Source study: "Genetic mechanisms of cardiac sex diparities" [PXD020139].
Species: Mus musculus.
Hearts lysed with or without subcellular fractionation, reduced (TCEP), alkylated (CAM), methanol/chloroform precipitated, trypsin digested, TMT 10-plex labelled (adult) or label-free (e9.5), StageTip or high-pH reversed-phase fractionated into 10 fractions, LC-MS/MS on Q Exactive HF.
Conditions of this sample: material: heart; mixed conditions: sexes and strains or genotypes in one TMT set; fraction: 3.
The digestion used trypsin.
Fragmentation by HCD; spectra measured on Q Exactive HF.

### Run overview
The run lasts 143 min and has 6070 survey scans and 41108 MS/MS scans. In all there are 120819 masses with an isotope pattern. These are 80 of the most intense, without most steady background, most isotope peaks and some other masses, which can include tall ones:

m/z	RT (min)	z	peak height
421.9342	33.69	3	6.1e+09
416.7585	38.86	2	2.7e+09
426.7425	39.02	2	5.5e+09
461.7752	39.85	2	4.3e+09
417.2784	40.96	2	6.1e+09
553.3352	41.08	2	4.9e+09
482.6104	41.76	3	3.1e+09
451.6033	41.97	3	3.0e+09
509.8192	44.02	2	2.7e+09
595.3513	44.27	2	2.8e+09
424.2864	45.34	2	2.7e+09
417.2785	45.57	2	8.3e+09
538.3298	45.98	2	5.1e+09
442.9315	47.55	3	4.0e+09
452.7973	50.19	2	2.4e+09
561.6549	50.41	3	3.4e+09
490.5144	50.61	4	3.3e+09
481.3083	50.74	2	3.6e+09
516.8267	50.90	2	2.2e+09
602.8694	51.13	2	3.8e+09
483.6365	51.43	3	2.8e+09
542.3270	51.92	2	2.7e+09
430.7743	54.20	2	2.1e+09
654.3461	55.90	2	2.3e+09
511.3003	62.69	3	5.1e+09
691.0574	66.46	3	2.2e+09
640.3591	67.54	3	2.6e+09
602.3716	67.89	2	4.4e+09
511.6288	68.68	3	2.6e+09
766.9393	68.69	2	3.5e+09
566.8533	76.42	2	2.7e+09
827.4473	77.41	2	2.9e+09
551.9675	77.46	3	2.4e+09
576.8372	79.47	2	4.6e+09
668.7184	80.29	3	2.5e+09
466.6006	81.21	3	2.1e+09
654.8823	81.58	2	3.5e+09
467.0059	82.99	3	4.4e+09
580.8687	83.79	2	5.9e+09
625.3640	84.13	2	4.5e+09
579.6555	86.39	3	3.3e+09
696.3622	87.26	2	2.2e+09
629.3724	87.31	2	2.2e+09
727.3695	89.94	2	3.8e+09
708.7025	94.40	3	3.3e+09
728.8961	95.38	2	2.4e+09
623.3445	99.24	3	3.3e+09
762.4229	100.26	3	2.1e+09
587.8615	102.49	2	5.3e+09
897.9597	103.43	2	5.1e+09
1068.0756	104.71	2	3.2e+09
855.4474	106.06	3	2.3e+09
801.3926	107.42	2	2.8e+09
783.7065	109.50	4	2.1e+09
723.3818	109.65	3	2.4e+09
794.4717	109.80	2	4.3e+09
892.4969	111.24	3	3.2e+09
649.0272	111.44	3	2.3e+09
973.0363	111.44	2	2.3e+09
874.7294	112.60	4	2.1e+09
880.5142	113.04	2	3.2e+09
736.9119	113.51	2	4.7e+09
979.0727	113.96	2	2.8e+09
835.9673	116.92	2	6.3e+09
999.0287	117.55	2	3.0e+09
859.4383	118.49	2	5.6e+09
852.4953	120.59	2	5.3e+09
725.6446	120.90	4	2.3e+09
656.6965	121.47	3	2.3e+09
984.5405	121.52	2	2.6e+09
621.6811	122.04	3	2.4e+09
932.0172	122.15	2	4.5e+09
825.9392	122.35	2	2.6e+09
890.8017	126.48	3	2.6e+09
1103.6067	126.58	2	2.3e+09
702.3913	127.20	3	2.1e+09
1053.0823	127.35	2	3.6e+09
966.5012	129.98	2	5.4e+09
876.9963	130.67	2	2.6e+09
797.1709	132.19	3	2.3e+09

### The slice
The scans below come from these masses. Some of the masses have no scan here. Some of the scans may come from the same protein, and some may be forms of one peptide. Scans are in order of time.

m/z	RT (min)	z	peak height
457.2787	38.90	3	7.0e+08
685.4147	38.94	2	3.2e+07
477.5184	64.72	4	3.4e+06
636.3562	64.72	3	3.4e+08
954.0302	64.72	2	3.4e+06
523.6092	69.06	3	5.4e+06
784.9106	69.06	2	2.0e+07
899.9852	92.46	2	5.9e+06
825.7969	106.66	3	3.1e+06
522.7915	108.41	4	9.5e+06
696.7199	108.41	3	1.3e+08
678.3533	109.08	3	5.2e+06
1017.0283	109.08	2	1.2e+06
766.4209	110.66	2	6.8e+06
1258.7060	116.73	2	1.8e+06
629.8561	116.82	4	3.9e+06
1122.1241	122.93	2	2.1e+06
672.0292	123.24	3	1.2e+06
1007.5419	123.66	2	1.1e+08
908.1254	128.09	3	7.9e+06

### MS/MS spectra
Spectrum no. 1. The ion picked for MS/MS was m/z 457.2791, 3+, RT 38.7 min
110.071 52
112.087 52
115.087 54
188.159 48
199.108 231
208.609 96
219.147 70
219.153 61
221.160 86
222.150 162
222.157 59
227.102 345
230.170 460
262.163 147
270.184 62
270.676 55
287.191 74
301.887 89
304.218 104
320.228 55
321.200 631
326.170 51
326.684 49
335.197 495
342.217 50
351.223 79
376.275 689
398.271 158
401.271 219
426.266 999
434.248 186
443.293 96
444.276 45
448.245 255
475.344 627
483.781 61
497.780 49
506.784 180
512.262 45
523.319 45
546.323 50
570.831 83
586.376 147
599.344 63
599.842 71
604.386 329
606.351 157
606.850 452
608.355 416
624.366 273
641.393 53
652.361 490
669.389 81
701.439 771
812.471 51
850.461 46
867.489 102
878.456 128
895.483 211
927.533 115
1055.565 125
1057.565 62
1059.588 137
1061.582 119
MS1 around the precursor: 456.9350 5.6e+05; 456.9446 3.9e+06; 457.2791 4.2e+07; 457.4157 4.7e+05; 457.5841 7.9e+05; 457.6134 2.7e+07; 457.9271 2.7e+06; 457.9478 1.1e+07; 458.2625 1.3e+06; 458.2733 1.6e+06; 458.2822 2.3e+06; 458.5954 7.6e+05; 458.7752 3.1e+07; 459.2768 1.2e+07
Interpreted peaks: 376.28 (y1); 475.34 (y2); 604.39 (y3); 701.44 (y4); 351.22 (y4^2+); 927.53 (y6); 287.19 (b1); 443.29 (b2); 222.15 (b2^2+); 270.68 (b3^2+); 669.39 (b4); 335.20 (b4^2+); 895.48 (b6); 448.25 (b6^2+); 497.78 (b7^2+); 586.38 (y3-H2O); 342.22 (y4-H2O^2+); 812.47 (y5-H2O); 426.27 (b2-NH3); 523.32 (b3-NH3); 262.16 (b3-NH3^2+); 652.36 (b4-NH3); 326.68 (b4-NH3^2+); 878.46 (b6-NH3); 641.39 (a4); 867.49 (a6); 199.11 (internal PE-CO); 227.10 (internal PE); 326.17 (internal PEV); 112.09 (Imm-R-NH3); 230.17 (cleaved tag)
Putative peptide: [TMT6plex]-GRPEPEVK[TMT6plex]
Confidence: 99%
Source protein: Titin (Ttn, A2ASS6)

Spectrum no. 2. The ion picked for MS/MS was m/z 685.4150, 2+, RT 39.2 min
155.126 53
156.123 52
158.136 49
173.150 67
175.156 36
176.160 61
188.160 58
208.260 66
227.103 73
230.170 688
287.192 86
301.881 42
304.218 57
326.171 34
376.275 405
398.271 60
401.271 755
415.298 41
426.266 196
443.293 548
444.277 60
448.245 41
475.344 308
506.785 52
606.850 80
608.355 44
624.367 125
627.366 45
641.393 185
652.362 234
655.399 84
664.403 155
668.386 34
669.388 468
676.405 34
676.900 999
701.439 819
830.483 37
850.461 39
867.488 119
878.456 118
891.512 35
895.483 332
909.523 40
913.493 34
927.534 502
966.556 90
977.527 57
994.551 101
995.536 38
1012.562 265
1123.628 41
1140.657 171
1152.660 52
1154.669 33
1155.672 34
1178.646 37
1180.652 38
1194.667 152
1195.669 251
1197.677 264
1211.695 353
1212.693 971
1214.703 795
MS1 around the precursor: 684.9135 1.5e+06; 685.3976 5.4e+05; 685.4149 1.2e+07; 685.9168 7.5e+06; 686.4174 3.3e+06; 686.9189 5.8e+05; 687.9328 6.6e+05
The same neutral mass as scan 1, at another charge and at about the same time. Shared peaks include scan 1's b2, b4, b6, b6^2+, y1, y2, y4 and y6.
Interpreted peaks: 376.28 (y1); 475.34 (y2); 701.44 (y4); 830.48 (y5); 927.53 (y6); 287.19 (b1); 443.29 (b2); 669.39 (b4); 895.48 (b6); 448.25 (b6^2+); 994.55 (b7); 909.52 (y6-H2O); 426.27 (b2-NH3); 652.36 (b4-NH3); 878.46 (b6-NH3); 977.53 (b7-NH3); 415.30 (a2); 641.39 (a4); 867.49 (a6); 966.56 (a7); 676.41 (parent-H2O^2+); 676.90 (parent-NH3^2+); 227.10 (internal PE); 326.17 (internal PEV); 230.17 (cleaved tag)
Putative peptide: [TMT6plex]-GRPEPEVK[TMT6plex]
Confidence: 99%
Source protein: Titin (Ttn, A2ASS6)

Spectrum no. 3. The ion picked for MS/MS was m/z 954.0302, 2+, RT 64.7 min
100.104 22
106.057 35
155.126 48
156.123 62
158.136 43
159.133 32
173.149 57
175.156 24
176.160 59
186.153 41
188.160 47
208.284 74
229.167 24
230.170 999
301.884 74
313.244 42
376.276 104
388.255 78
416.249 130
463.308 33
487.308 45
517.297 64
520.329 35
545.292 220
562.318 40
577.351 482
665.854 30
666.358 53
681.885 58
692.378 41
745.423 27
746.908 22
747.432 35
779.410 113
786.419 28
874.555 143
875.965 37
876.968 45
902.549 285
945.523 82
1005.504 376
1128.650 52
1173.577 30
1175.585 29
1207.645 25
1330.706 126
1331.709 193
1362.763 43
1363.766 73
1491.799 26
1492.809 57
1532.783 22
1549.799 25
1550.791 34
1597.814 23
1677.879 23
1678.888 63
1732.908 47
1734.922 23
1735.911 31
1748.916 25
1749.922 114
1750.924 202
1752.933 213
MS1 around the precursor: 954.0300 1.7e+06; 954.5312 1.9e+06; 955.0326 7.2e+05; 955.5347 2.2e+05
Interpreted peaks: 376.28 (y1); 463.31 (y2); 520.33 (y3); 577.35 (y4); 692.38 (y5); 779.41 (y6); 1005.50 (y8); 1362.76 (y9); 681.89 (y9^2+); 1491.80 (y10); 416.25 (b1); 545.29 (b2); 902.55 (b3); 1128.65 (b5); 1330.71 (b7); 665.85 (b7^2+); 388.26 (a1); 517.30 (a2); 874.56 (a3); 945.52 (parent-NH3^2+); 487.31 (internal EK[TMT6plex]); 230.17 (cleaved tag); 1331.71 (b7 13C)
Putative peptide: [TMT6plex]-WEK[TMT6plex]PESDGGSK[TMT6plex]
Confidence: 99%
Source protein: Titin (Ttn, A2ASS6)

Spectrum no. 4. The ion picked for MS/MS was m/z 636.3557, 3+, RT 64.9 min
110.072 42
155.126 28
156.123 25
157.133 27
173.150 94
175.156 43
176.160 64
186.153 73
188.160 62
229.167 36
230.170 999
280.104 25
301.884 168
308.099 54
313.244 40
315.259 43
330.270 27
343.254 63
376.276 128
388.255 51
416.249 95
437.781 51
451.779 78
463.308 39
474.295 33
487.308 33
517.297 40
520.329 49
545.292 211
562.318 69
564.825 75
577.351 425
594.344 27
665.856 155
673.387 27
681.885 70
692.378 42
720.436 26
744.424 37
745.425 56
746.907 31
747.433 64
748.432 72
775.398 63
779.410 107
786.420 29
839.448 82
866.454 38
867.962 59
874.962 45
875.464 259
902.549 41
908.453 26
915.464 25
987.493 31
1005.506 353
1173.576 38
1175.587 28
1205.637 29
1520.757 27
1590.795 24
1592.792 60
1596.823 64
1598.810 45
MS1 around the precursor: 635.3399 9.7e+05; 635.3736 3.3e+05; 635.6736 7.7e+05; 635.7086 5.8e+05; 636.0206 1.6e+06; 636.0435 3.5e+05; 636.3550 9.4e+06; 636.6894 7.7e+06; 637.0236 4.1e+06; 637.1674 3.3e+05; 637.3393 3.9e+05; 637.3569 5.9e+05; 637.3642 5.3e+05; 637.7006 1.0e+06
The same neutral mass as scan 3, in a different charge state and at about the same time. Recurring here: that scan's y1, y2, y3, y4, y5, y6, y8 and y9^2+.
Interpreted peaks: 376.28 (y1); 463.31 (y2); 520.33 (y3); 577.35 (y4); 692.38 (y5); 779.41 (y6); 908.45 (y7); 1005.51 (y8); 681.89 (y9^2+); 416.25 (b1); 545.29 (b2); 902.55 (b3); 451.78 (b3^2+); 564.83 (b5^2+); 665.86 (b7^2+); 987.49 (y8-H2O); 388.26 (a1); 517.30 (a2); 230.17 (cleaved tag)
Putative peptide: [TMT6plex]-WEK[TMT6plex]PESDGGSK[TMT6plex]
Confidence: 99%
Source protein: Titin (Ttn, A2ASS6)

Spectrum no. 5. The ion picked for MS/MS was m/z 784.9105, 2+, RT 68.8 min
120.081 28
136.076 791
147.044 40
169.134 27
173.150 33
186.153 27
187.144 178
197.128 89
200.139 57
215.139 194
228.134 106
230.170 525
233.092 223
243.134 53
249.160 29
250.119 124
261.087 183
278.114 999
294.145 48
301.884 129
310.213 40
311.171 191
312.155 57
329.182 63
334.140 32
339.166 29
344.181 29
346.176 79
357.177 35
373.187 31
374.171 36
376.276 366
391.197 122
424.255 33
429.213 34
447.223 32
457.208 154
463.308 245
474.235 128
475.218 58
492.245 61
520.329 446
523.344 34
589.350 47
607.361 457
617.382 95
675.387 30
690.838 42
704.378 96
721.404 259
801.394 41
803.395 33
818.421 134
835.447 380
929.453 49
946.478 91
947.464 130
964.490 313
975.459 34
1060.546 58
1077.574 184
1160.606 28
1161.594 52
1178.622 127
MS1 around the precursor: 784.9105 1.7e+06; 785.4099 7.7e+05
Interpreted peaks: 376.28 (y1); 463.31 (y2); 520.33 (y3); 607.36 (y4); 721.40 (y5); 835.45 (y6); 964.49 (y7); 1077.57 (y8); 1178.62 (y9); 278.11 (b2); 391.20 (b3); 492.25 (b4); 589.35 (y4-H2O); 704.38 (y5-NH3); 818.42 (y6-NH3); 946.48 (y7-H2O); 947.46 (y7-NH3); 1060.55 (y8-NH3); 1160.61 (y9-H2O); 1161.59 (y9-NH3); 261.09 (b2-NH3); 373.19 (b3-H2O); 374.17 (b3-NH3); 474.24 (b4-H2O); 475.22 (b4-NH3); 250.12 (a2); 187.14 (internal LT-CO); 197.13 (internal LT-H2O); 200.14 (internal NL-CO); 215.14 (internal LT); 228.13 (internal NL); 243.13 (internal LE); 311.17 (internal NLT-H2O); 329.18 (internal NLT); 339.17 (internal LEN-H2O); 344.18 (internal TLE); 357.18 (internal LEN); 136.08 (Imm-Y); 230.17 (cleaved tag)
Putative peptide: YNLTLENNSGSK[TMT6plex]
Confidence: 99%
Source protein: Titin (Ttn, A2ASS6)

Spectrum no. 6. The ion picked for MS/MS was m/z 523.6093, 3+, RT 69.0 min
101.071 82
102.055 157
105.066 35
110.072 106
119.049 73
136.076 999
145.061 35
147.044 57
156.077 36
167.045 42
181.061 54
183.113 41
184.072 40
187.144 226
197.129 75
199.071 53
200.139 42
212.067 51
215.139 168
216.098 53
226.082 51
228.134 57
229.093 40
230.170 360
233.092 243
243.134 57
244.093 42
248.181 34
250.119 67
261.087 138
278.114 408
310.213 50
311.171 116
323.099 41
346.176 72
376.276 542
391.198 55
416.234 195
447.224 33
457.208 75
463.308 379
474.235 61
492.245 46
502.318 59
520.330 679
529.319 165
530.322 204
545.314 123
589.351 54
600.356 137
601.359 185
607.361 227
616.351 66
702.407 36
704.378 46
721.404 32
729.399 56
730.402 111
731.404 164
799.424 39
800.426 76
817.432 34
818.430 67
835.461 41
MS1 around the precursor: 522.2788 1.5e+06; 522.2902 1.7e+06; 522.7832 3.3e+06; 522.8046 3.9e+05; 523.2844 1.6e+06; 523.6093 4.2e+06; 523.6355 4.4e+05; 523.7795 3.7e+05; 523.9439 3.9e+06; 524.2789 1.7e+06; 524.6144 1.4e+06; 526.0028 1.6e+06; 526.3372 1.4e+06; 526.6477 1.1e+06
Same neutral mass as scan 5, in a different charge state and at about the same time. Recurring here: scan 5's b2, b3, b4, y1, y2, y3, y4 and y5.
Interpreted peaks: 376.28 (y1); 463.31 (y2); 520.33 (y3); 607.36 (y4); 721.40 (y5); 278.11 (b2); 391.20 (b3); 492.25 (b4); 502.32 (y3-H2O); 589.35 (y4-H2O); 704.38 (y5-NH3); 817.43 (y6-H2O); 261.09 (b2-NH3); 474.24 (b4-H2O); 250.12 (a2); 145.06 (internal SG); 187.14 (internal LT-CO); 197.13 (internal LT-H2O); 200.14 (internal NL-CO); 215.14 (internal LT); 216.10 (internal EN-CO); 226.08 (internal EN-H2O); 228.13 (internal NL); 229.09 (internal NN); 243.13 (internal LE); 244.09 (internal EN); 102.06 (Imm-E); 136.08 (Imm-Y); 230.17 (cleaved tag)
Putative peptide: YNLTLENNSGSK[TMT6plex]
Confidence: 99%
Source protein: Titin (Ttn, A2ASS6)

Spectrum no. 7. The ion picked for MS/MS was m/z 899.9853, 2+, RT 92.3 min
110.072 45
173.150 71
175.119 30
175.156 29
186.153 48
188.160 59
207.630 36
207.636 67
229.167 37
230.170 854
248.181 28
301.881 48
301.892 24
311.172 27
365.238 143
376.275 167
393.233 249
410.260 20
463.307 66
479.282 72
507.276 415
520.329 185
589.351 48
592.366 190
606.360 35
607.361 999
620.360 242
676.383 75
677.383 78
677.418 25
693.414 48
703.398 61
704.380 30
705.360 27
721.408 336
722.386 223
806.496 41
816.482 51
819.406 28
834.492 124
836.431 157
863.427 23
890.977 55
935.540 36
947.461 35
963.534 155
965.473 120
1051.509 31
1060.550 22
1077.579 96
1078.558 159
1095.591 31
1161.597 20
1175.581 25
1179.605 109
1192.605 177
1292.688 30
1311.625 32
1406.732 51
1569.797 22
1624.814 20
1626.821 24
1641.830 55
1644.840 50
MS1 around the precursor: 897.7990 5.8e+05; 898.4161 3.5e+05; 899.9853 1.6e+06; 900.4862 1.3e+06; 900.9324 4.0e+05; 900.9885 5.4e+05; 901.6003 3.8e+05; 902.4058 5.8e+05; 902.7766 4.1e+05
Relative to scan 5, this peptide measures about 230.15 Da heavier. Recurring here: scan 5's y1, y2, y3 and y4.
Interpreted peaks: 376.28 (y1); 463.31 (y2); 520.33 (y3); 607.36 (y4); 722.39 (y5); 836.43 (y6); 965.47 (y7); 1078.56 (y8); 1179.61 (y9); 1292.69 (y10); 1406.73 (y11); 393.23 (b1); 507.28 (b2); 620.36 (b3); 721.41 (b4); 834.49 (b5); 963.53 (b6); 1077.58 (b7); 1192.61 (b8); 589.35 (y4-H2O); 705.36 (y5-NH3); 819.41 (y6-NH3); 947.46 (y7-H2O); 1161.60 (y9-H2O); 703.40 (b4-H2O); 704.38 (b4-NH3); 816.48 (b5-H2O); 1060.55 (b7-NH3); 1175.58 (b8-NH3); 365.24 (a1); 479.28 (a2); 592.37 (a3); 693.41 (a4); 806.50 (a5); 935.54 (a6); 890.98 (parent-H2O^2+); 230.17 (cleaved tag)
Putative peptide: [TMT6plex]-YNLTLENN[Deamidated]SGSK[TMT6plex]
Confidence: 99%
Source protein: Titin (Ttn, A2ASS6)

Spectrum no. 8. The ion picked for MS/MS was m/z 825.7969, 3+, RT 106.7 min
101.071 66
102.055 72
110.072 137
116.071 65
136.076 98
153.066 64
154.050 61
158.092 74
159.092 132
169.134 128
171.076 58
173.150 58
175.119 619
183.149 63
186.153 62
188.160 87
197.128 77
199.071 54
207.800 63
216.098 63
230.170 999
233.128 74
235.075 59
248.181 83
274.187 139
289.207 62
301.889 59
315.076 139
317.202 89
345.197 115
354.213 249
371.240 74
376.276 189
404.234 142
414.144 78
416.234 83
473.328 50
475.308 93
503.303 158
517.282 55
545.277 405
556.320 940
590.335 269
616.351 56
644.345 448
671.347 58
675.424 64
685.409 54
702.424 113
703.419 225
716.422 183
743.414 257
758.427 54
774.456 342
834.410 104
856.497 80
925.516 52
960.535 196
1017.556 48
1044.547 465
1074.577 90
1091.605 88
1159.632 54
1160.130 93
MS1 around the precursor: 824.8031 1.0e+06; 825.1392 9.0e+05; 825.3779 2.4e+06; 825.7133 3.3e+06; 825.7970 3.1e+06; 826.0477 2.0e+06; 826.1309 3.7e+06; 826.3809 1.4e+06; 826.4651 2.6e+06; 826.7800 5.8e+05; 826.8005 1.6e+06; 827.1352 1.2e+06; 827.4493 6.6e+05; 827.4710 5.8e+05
Interpreted peaks: 175.12 (y1); 274.19 (y2); 371.24 (y3); 556.32 (y6); 671.35 (y7); 834.41 (y8); 1044.55 (y10); 758.43 (y12^2+); 317.20 (b1); 404.23 (b2); 503.30 (b3); 590.34 (b4); 703.42 (b5); 774.46 (b6); 960.54 (b7); 1074.58 (b8); 716.42 (b9^2+); 1017.56 (b15^2+); 158.09 (y1-NH3); 354.21 (y3-NH3); 685.41 (b5-H2O); 289.21 (a1); 475.31 (a3); 675.42 (a5); 169.13 (internal PV-CO); 197.13 (internal PV); 136.08 (Imm-Y); 159.09 (Imm-W); 230.17 (cleaved tag)
Putative peptide: [TMT6plex]-SSVSLAWNK[TMT6plex]PIYDGGAPVR
Confidence: 99%
Source protein: Titin (Ttn, A2ASS6)

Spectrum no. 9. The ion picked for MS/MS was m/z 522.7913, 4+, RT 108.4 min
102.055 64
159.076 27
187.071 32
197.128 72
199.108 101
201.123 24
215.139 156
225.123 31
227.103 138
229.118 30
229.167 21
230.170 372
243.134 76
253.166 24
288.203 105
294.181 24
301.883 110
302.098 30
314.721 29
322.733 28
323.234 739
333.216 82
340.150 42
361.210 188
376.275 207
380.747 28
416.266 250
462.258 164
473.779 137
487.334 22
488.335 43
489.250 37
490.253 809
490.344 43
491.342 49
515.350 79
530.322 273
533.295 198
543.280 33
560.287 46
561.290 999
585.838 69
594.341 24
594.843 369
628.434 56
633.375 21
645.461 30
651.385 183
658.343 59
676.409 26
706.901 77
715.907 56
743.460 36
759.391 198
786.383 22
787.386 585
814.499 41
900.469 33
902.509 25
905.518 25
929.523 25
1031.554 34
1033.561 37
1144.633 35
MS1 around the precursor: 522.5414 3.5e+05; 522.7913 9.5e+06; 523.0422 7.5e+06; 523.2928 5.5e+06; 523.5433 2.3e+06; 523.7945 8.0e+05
Interpreted peaks: 376.28 (y1); 645.46 (y3); 323.23 (y3^2+); 380.75 (y4^2+); 416.27 (y5^2+); 473.78 (y6^2+); 530.32 (y7^2+); 594.84 (y8^2+); 651.39 (y9^2+); 715.91 (y10^2+); 361.21 (b1); 490.25 (b2); 561.29 (b3); 658.34 (b4); 787.39 (b5); 900.47 (b6); 515.35 (y2-NH3); 628.43 (y3-NH3); 314.72 (y3-NH3^2+); 743.46 (y4-NH3); 814.50 (y5-NH3); 929.52 (y6-NH3); 585.84 (y8-H2O^2+); 706.90 (y10-H2O^2+); 543.28 (b3-H2O); 333.22 (a1); 462.26 (a2); 533.30 (a3); 759.39 (a5); 159.08 (internal DA-CO); 187.07 (internal DA); 199.11 (internal PE-CO); 201.12 (internal LD-CO); 215.14 (internal EI-CO); 225.12 (internal EI-H2O); 227.10 (internal PE); 229.12 (internal LD); 243.13 (internal EI); 302.10 (internal DAD); 102.06 (Imm-E); 230.17 (cleaved tag)
Putative peptide: [TMT6plex]-MEAPEIELDADLRK[TMT6plex]
Confidence: 99%
Source protein: Titin (Ttn, A2ASS6)

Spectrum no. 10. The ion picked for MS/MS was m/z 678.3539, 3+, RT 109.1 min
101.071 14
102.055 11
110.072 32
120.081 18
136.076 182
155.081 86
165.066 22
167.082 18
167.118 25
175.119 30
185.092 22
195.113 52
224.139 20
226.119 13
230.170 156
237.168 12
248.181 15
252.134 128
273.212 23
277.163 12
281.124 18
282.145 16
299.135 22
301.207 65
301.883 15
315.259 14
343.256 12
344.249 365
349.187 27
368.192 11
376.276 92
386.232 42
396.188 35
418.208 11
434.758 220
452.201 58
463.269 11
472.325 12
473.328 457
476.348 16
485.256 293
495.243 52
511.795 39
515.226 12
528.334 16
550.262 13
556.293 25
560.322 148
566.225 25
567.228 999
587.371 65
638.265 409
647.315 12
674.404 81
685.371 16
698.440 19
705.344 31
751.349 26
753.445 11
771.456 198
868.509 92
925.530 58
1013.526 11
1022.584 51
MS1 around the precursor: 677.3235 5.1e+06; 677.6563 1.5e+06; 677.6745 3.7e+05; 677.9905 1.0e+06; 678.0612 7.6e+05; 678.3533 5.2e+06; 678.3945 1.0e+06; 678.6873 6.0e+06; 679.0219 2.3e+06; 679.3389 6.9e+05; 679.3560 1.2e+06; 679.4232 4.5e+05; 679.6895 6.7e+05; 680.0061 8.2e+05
Interpreted peaks: 376.28 (y1); 473.33 (y2); 237.17 (y2^2+); 587.37 (y3); 674.40 (y4); 771.46 (y5); 386.23 (y5^2+); 868.51 (y6); 434.76 (y6^2+); 925.53 (y7); 463.27 (y7^2+); 1022.58 (y8); 511.80 (y8^2+); 560.32 (y9^2+); 301.21 (b1); 452.20 (b2); 567.23 (b3); 638.27 (b4); 751.35 (b5); 753.45 (y5-H2O); 273.21 (a1); 155.08 (internal PG); 167.08 (internal PS-H2O); 167.12 (internal PP-CO); 185.09 (internal PS); 195.11 (internal PP); 252.13 (internal PPG); 281.12 (internal PSN-H2O); 282.15 (internal PPS); 299.14 (internal PSN); 349.19 (internal PPGP); 396.19 (internal PPSN); 550.26 (internal PGPPSN); 136.08 (Imm-Y); 230.17 (cleaved tag)
Putative peptide: [TMT6plex]-AC[Trioxidation]DALYPPGPPSNPK[TMT6plex]
Confidence: 90%
Source protein: Titin (Ttn, A2ASS6)

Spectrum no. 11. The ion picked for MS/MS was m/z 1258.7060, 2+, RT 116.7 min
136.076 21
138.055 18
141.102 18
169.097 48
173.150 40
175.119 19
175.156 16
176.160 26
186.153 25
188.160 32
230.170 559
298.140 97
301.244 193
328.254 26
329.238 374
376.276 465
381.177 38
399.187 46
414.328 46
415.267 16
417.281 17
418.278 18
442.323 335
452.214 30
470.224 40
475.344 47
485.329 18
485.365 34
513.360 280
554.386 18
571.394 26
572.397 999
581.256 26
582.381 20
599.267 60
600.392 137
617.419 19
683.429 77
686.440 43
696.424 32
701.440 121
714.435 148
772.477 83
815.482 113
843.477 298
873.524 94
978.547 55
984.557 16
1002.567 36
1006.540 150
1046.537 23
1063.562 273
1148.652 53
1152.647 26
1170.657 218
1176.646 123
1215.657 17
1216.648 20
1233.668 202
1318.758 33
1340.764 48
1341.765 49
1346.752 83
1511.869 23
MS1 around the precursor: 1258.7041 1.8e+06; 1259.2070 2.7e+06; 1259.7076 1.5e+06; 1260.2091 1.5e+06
Interpreted peaks: 376.28 (y1); 475.34 (y2); 572.40 (y3); 701.44 (y4); 772.48 (y5); 873.52 (y6); 1002.57 (y7); 1170.66 (y9); 1340.76 (y11); 329.24 (b1); 442.32 (b2); 513.36 (b3); 600.39 (b4); 714.44 (b5); 843.48 (b6); 1006.54 (b7); 1063.56 (b8); 1176.65 (b9); 1233.67 (b10); 1346.75 (b11); 554.39 (y3-H2O); 683.43 (y4-H2O); 984.56 (y7-H2O); 1152.65 (y9-H2O); 582.38 (b4-H2O); 696.42 (b5-H2O); 1046.54 (b8-NH3); 1215.66 (b10-H2O); 1216.65 (b10-NH3); 301.24 (a1); 414.33 (a2); 485.37 (a3); 686.44 (a5); 815.48 (a6); 978.55 (a7); 1148.65 (a9); 1318.76 (a11); 141.10 (internal PA-CO); 169.10 (internal PA); 298.14 (internal PAE); 399.19 (internal PAET); 470.22 (internal PAETA); 599.27 (internal PAETAE); 136.08 (Imm-Y); 230.17 (cleaved tag); 1341.77 (y11 13C)
Putative peptide: [TMT6plex]-VLASNEYGIGLPAETAEPVK[TMT6plex]
Confidence: 99%
Source protein: Titin (Ttn, A2ASS6)

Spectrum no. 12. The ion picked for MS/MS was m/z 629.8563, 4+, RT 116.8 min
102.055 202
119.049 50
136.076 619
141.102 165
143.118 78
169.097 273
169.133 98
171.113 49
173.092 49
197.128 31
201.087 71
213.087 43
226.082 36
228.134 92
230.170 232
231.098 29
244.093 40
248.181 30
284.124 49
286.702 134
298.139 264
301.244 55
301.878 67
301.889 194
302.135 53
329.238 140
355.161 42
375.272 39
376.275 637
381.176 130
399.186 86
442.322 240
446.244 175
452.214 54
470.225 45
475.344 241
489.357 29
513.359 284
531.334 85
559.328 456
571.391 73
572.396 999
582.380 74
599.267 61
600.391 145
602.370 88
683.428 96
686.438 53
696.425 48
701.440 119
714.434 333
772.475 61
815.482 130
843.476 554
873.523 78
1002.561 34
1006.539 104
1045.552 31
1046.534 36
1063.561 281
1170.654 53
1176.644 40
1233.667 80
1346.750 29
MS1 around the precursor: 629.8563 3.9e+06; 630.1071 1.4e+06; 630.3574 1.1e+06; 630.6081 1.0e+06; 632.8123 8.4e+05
The same neutral mass as scan 11, in a different charge state and at about the same time. The peaks in common include that scan's y1, y2, y3, y4, y5, y6, y7 and y9.
Interpreted peaks: 376.28 (y1); 475.34 (y2); 572.40 (y3); 286.70 (y3^2+); 701.44 (y4); 772.48 (y5); 873.52 (y6); 1002.56 (y7); 1170.65 (y9); 329.24 (b1); 442.32 (b2); 513.36 (b3); 600.39 (b4); 714.43 (b5); 843.48 (b6); 1006.54 (b7); 1063.56 (b8); 1176.64 (b9); 1233.67 (b10); 1346.75 (b11); 683.43 (y4-H2O); 582.38 (b4-H2O); 696.43 (b5-H2O); 1045.55 (b8-H2O); 1046.53 (b8-NH3); 301.24 (a1); 686.44 (a5); 815.48 (a6); 141.10 (internal PA-CO); 143.12 (internal GI-CO); 169.10 (internal PA); 169.13 (internal PV-CO); 171.11 (internal GI); 173.09 (internal TA); 197.13 (internal PV); 201.09 (internal AE); 213.09 (internal ET-H2O); 226.08 (internal NE-H2O); 228.13 (internal GIG); 231.10 (internal ET); 244.09 (internal NE); 284.12 (internal AET-H2O); 298.14 (internal PAE); 302.14 (internal AET); 399.19 (internal PAET); 470.23 (internal PAETA); 599.27 (internal PAETAE); 102.06 (Imm-E); 136.08 (Imm-Y); 230.17 (cleaved tag)
Putative peptide: [TMT6plex]-VLASNEYGIGLPAETAEPVK[TMT6plex]
Confidence: 99%
Source protein: Titin (Ttn, A2ASS6)

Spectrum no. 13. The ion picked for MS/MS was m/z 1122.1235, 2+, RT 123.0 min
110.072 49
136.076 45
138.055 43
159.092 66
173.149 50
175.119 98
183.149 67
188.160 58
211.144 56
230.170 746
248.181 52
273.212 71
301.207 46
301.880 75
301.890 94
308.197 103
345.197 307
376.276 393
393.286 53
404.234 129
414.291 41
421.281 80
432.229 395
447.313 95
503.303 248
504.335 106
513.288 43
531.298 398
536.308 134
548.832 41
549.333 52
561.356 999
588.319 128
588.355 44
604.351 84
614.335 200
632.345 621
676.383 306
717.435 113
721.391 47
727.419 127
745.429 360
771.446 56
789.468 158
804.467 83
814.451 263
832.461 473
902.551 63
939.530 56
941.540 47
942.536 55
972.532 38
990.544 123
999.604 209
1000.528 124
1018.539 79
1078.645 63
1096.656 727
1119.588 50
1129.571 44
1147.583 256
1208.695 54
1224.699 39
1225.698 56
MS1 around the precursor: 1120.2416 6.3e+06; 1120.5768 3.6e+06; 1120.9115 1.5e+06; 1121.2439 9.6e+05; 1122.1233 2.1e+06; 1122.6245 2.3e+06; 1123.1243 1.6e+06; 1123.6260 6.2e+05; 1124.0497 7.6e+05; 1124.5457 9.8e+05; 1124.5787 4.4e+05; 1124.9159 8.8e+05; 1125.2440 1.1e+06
Interpreted peaks: 376.28 (y1); 447.31 (y2); 504.34 (y3); 561.36 (y4); 676.38 (y5); 789.47 (y6); 902.55 (y7); 999.60 (y8); 1096.66 (y9); 548.83 (y9^2+); 1225.70 (y10); 345.20 (b1); 432.23 (b2); 531.30 (b3); 632.35 (b4); 745.43 (b5); 832.46 (b6); 1018.54 (b7); 1147.58 (b8); 1078.65 (y9-H2O); 604.35 (y10-H2O^2+); 513.29 (b3-H2O); 614.34 (b4-H2O); 727.42 (b5-H2O); 814.45 (b6-H2O); 1000.53 (b7-H2O); 1129.57 (b8-H2O); 404.23 (a2); 503.30 (a3); 717.44 (a5); 804.47 (a6); 990.54 (a7); 1119.59 (a8); 183.15 (internal PL-CO); 211.14 (internal PL); 308.20 (internal PPL); 421.28 (internal PPLI); 536.31 (internal PPLID); 159.09 (Imm-W); 230.17 (cleaved tag); 549.33 (y9^2+ 13C)
Putative peptide: [TMT6plex]-DSVTLSWEPPLIDGGAK[TMT6plex]
Confidence: 99%
Source protein: Titin (Ttn, A2ASS6)

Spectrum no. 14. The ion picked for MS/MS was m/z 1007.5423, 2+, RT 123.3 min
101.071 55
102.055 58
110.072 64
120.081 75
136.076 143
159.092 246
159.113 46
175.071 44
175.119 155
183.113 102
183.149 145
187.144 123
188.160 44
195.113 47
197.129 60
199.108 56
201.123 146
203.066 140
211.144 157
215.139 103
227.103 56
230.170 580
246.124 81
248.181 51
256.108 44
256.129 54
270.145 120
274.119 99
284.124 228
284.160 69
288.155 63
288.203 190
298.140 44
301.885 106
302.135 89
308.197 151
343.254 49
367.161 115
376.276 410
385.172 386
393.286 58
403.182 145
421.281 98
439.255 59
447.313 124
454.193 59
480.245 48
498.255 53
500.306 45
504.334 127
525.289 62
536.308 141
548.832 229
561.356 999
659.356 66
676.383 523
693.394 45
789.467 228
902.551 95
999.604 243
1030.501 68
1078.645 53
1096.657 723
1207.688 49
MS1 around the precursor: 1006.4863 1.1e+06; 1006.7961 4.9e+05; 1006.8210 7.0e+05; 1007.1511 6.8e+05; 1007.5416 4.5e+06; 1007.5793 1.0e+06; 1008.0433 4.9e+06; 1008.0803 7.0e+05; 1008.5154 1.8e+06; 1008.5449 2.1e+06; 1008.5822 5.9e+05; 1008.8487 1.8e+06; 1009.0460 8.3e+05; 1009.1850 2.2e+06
Relative to scan 13, the neutral mass is about 229.16 Da lighter. The peaks in common include scan 13's y3, y4, y5, y6, y7, y8, y9 and y9^2+. Moved by the same mass: scan 13's b2 to 203.07, b3 to 302.14, b4 to 403.18.
Interpreted peaks: 376.28 (y1); 447.31 (y2); 504.33 (y3); 561.36 (y4); 676.38 (y5); 789.47 (y6); 902.55 (y7); 999.60 (y8); 500.31 (y8^2+); 1096.66 (y9); 548.83 (y9^2+); 203.07 (b2); 302.14 (b3); 403.18 (b4); 659.36 (y5-NH3); 1078.65 (y9-H2O); 1207.69 (y10-H2O); 284.12 (b3-H2O); 385.17 (b4-H2O); 498.26 (b5-H2O); 175.07 (a2); 183.11 (internal VT-H2O); 183.15 (internal PL-CO); 187.14 (internal TL-CO); 195.11 (internal PP); 197.13 (internal TL-H2O); 199.11 (internal EP-CO); 201.12 (internal VT); 211.14 (internal PL); 215.14 (internal TL); 227.10 (internal EP); 246.12 (internal SW-CO); 256.11 (internal SW-H2O); 270.15 (internal SVT-H2O); 274.12 (internal SW); 288.16 (internal SVT); 308.20 (internal PPL); 421.28 (internal PPLI); 439.26 (internal PLID); 536.31 (internal PPLID); 102.06 (Imm-E); 159.09 (Imm-W); 230.17 (cleaved tag)
Putative peptide: DSVTLSWEPPLIDGGAK[TMT6plex]
Confidence: 99%
Source protein: Titin (Ttn, A2ASS6)

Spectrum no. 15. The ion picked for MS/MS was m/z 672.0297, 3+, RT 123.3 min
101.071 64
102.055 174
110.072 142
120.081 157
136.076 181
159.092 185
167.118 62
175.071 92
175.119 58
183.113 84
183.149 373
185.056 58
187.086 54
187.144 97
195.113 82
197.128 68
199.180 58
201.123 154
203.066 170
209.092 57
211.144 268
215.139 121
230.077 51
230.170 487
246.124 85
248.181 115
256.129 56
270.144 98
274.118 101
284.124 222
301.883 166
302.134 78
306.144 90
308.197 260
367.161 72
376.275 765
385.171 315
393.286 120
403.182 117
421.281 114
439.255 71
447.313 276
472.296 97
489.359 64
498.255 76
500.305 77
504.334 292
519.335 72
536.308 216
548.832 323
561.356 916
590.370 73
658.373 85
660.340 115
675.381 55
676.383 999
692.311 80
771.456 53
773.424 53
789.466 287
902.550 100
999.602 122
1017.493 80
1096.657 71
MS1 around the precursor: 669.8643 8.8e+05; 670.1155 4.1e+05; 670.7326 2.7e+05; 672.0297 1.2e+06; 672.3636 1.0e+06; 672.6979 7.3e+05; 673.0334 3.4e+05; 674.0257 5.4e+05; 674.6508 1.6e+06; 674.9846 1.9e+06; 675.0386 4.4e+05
The same neutral mass as scan 14, at another charge and at about the same time. Recurring here: scan 14's y4, y5, y6, y7, y8, y8^2+, y9 and y9^2+.
Interpreted peaks: 376.28 (y1); 447.31 (y2); 504.33 (y3); 561.36 (y4); 676.38 (y5); 789.47 (y6); 902.55 (y7); 999.60 (y8); 500.31 (y8^2+); 1096.66 (y9); 548.83 (y9^2+); 203.07 (b2); 302.13 (b3); 403.18 (b4); 658.37 (y5-H2O); 771.46 (y6-H2O); 185.06 (b2-H2O); 284.12 (b3-H2O); 385.17 (b4-H2O); 498.26 (b5-H2O); 175.07 (a2); 167.12 (internal PP-CO); 183.11 (internal VT-H2O); 183.15 (internal PL-CO); 187.14 (internal TL-CO); 195.11 (internal PP); 197.13 (internal TL-H2O); 201.12 (internal VT); 211.14 (internal PL); 215.14 (internal TL); 230.08 (internal DGG); 246.12 (internal SW-CO); 274.12 (internal SW); 308.20 (internal PPL); 421.28 (internal PPLI); 439.26 (internal PLID); 536.31 (internal PPLID); 102.06 (Imm-E); 159.09 (Imm-W); 230.17 (cleaved tag)
Putative peptide: DSVTLSWEPPLIDGGAK[TMT6plex]
Confidence: 99%
Source protein: Titin (Ttn, A2ASS6)

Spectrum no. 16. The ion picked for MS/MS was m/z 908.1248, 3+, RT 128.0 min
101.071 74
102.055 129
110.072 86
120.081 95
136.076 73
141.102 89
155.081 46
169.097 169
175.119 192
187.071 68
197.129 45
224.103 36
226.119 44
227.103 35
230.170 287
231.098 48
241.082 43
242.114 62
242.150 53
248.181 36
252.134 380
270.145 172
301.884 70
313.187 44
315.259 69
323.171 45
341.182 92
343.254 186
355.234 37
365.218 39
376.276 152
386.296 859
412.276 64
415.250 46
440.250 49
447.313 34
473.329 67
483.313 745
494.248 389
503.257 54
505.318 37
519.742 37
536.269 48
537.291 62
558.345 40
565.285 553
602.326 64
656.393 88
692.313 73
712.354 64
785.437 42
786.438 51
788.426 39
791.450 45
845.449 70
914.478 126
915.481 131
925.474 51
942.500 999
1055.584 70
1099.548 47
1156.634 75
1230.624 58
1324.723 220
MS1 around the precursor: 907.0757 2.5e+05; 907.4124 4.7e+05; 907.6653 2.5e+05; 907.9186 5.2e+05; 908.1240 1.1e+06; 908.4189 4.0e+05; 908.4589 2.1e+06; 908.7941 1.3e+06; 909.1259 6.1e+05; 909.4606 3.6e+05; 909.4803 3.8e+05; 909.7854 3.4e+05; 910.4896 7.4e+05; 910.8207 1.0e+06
Interpreted peaks: 175.12 (y1); 503.26 (y4); 252.13 (y4^2+); 602.33 (y5); 788.43 (y7); 845.45 (y8); 942.50 (y9); 1055.58 (y10); 1156.63 (y11); 1324.72 (y13); 343.25 (b1); 494.25 (b2); 565.29 (b3); 712.35 (b4); 925.47 (y9-NH3); 315.26 (a1); 537.29 (a3); 141.10 (internal PA-CO); 155.08 (internal PG); 169.10 (internal PA); 187.07 (internal EG); 224.10 (internal PGS-H2O); 227.10 (internal EP); 231.10 (internal TE); 242.11 (internal PGS); 270.15 (internal PAT); 341.18 (internal PGSV); 440.25 (internal PGSVV); 101.07 (Imm-Q); 102.06 (Imm-E); 120.08 (Imm-F); 230.17 (cleaved tag)
Putative peptide: [TMT6plex]-IC[Trioxidation]AFNTEGVGEPATIPGSVVAQER
Confidence: 90%
Source protein: Titin (Ttn, A2ASS6)

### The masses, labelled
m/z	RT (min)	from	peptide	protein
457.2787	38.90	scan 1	[TMT6plex]-GRPEPEVK[TMT6plex]	Ttn
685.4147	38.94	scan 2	[TMT6plex]-GRPEPEVK[TMT6plex]	Ttn
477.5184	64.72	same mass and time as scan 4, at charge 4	[TMT6plex]-WEK[TMT6plex]PESDGGSK[TMT6plex]	Ttn
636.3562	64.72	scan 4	[TMT6plex]-WEK[TMT6plex]PESDGGSK[TMT6plex]	Ttn
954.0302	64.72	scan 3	[TMT6plex]-WEK[TMT6plex]PESDGGSK[TMT6plex]	Ttn
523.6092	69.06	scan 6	YNLTLENNSGSK[TMT6plex]	Ttn
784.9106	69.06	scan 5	YNLTLENNSGSK[TMT6plex]	Ttn
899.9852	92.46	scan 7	[TMT6plex]-YNLTLENN[Deamidated]SGSK[TMT6plex]	Ttn
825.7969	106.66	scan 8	[TMT6plex]-SSVSLAWNK[TMT6plex]PIYDGGAPVR	Ttn
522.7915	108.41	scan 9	[TMT6plex]-MEAPEIELDADLRK[TMT6plex]	Ttn
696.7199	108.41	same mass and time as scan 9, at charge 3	[TMT6plex]-MEAPEIELDADLRK[TMT6plex]	Ttn
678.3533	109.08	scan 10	[TMT6plex]-AC[Trioxidation]DALYPPGPPSNPK[TMT6plex]	Ttn
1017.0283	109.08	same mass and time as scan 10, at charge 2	[TMT6plex]-AC[Trioxidation]DALYPPGPPSNPK[TMT6plex]	Ttn
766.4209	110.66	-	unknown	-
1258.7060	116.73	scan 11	[TMT6plex]-VLASNEYGIGLPAETAEPVK[TMT6plex]	Ttn
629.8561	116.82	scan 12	[TMT6plex]-VLASNEYGIGLPAETAEPVK[TMT6plex]	Ttn
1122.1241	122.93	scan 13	[TMT6plex]-DSVTLSWEPPLIDGGAK[TMT6plex]	Ttn
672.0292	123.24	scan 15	DSVTLSWEPPLIDGGAK[TMT6plex]	Ttn
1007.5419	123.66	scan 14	DSVTLSWEPPLIDGGAK[TMT6plex]	Ttn
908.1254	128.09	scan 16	[TMT6plex]-IC[Trioxidation]AFNTEGVGEPATIPGSVVAQER	Ttn

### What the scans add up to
- Scans 1, 2, 3, 4, 5, 6, 7, 8, 9, 10, 11, 12, 13, 14, 15 and 16: 9 peptides of Titin (Ttn, A2ASS6). These scans cover residues 26785-26799, 26806-26824, 26867-26904, 26922-26929, 26965-26976, 27002-27018, 27061-27080 and 27105-27115 of its 35213 residues.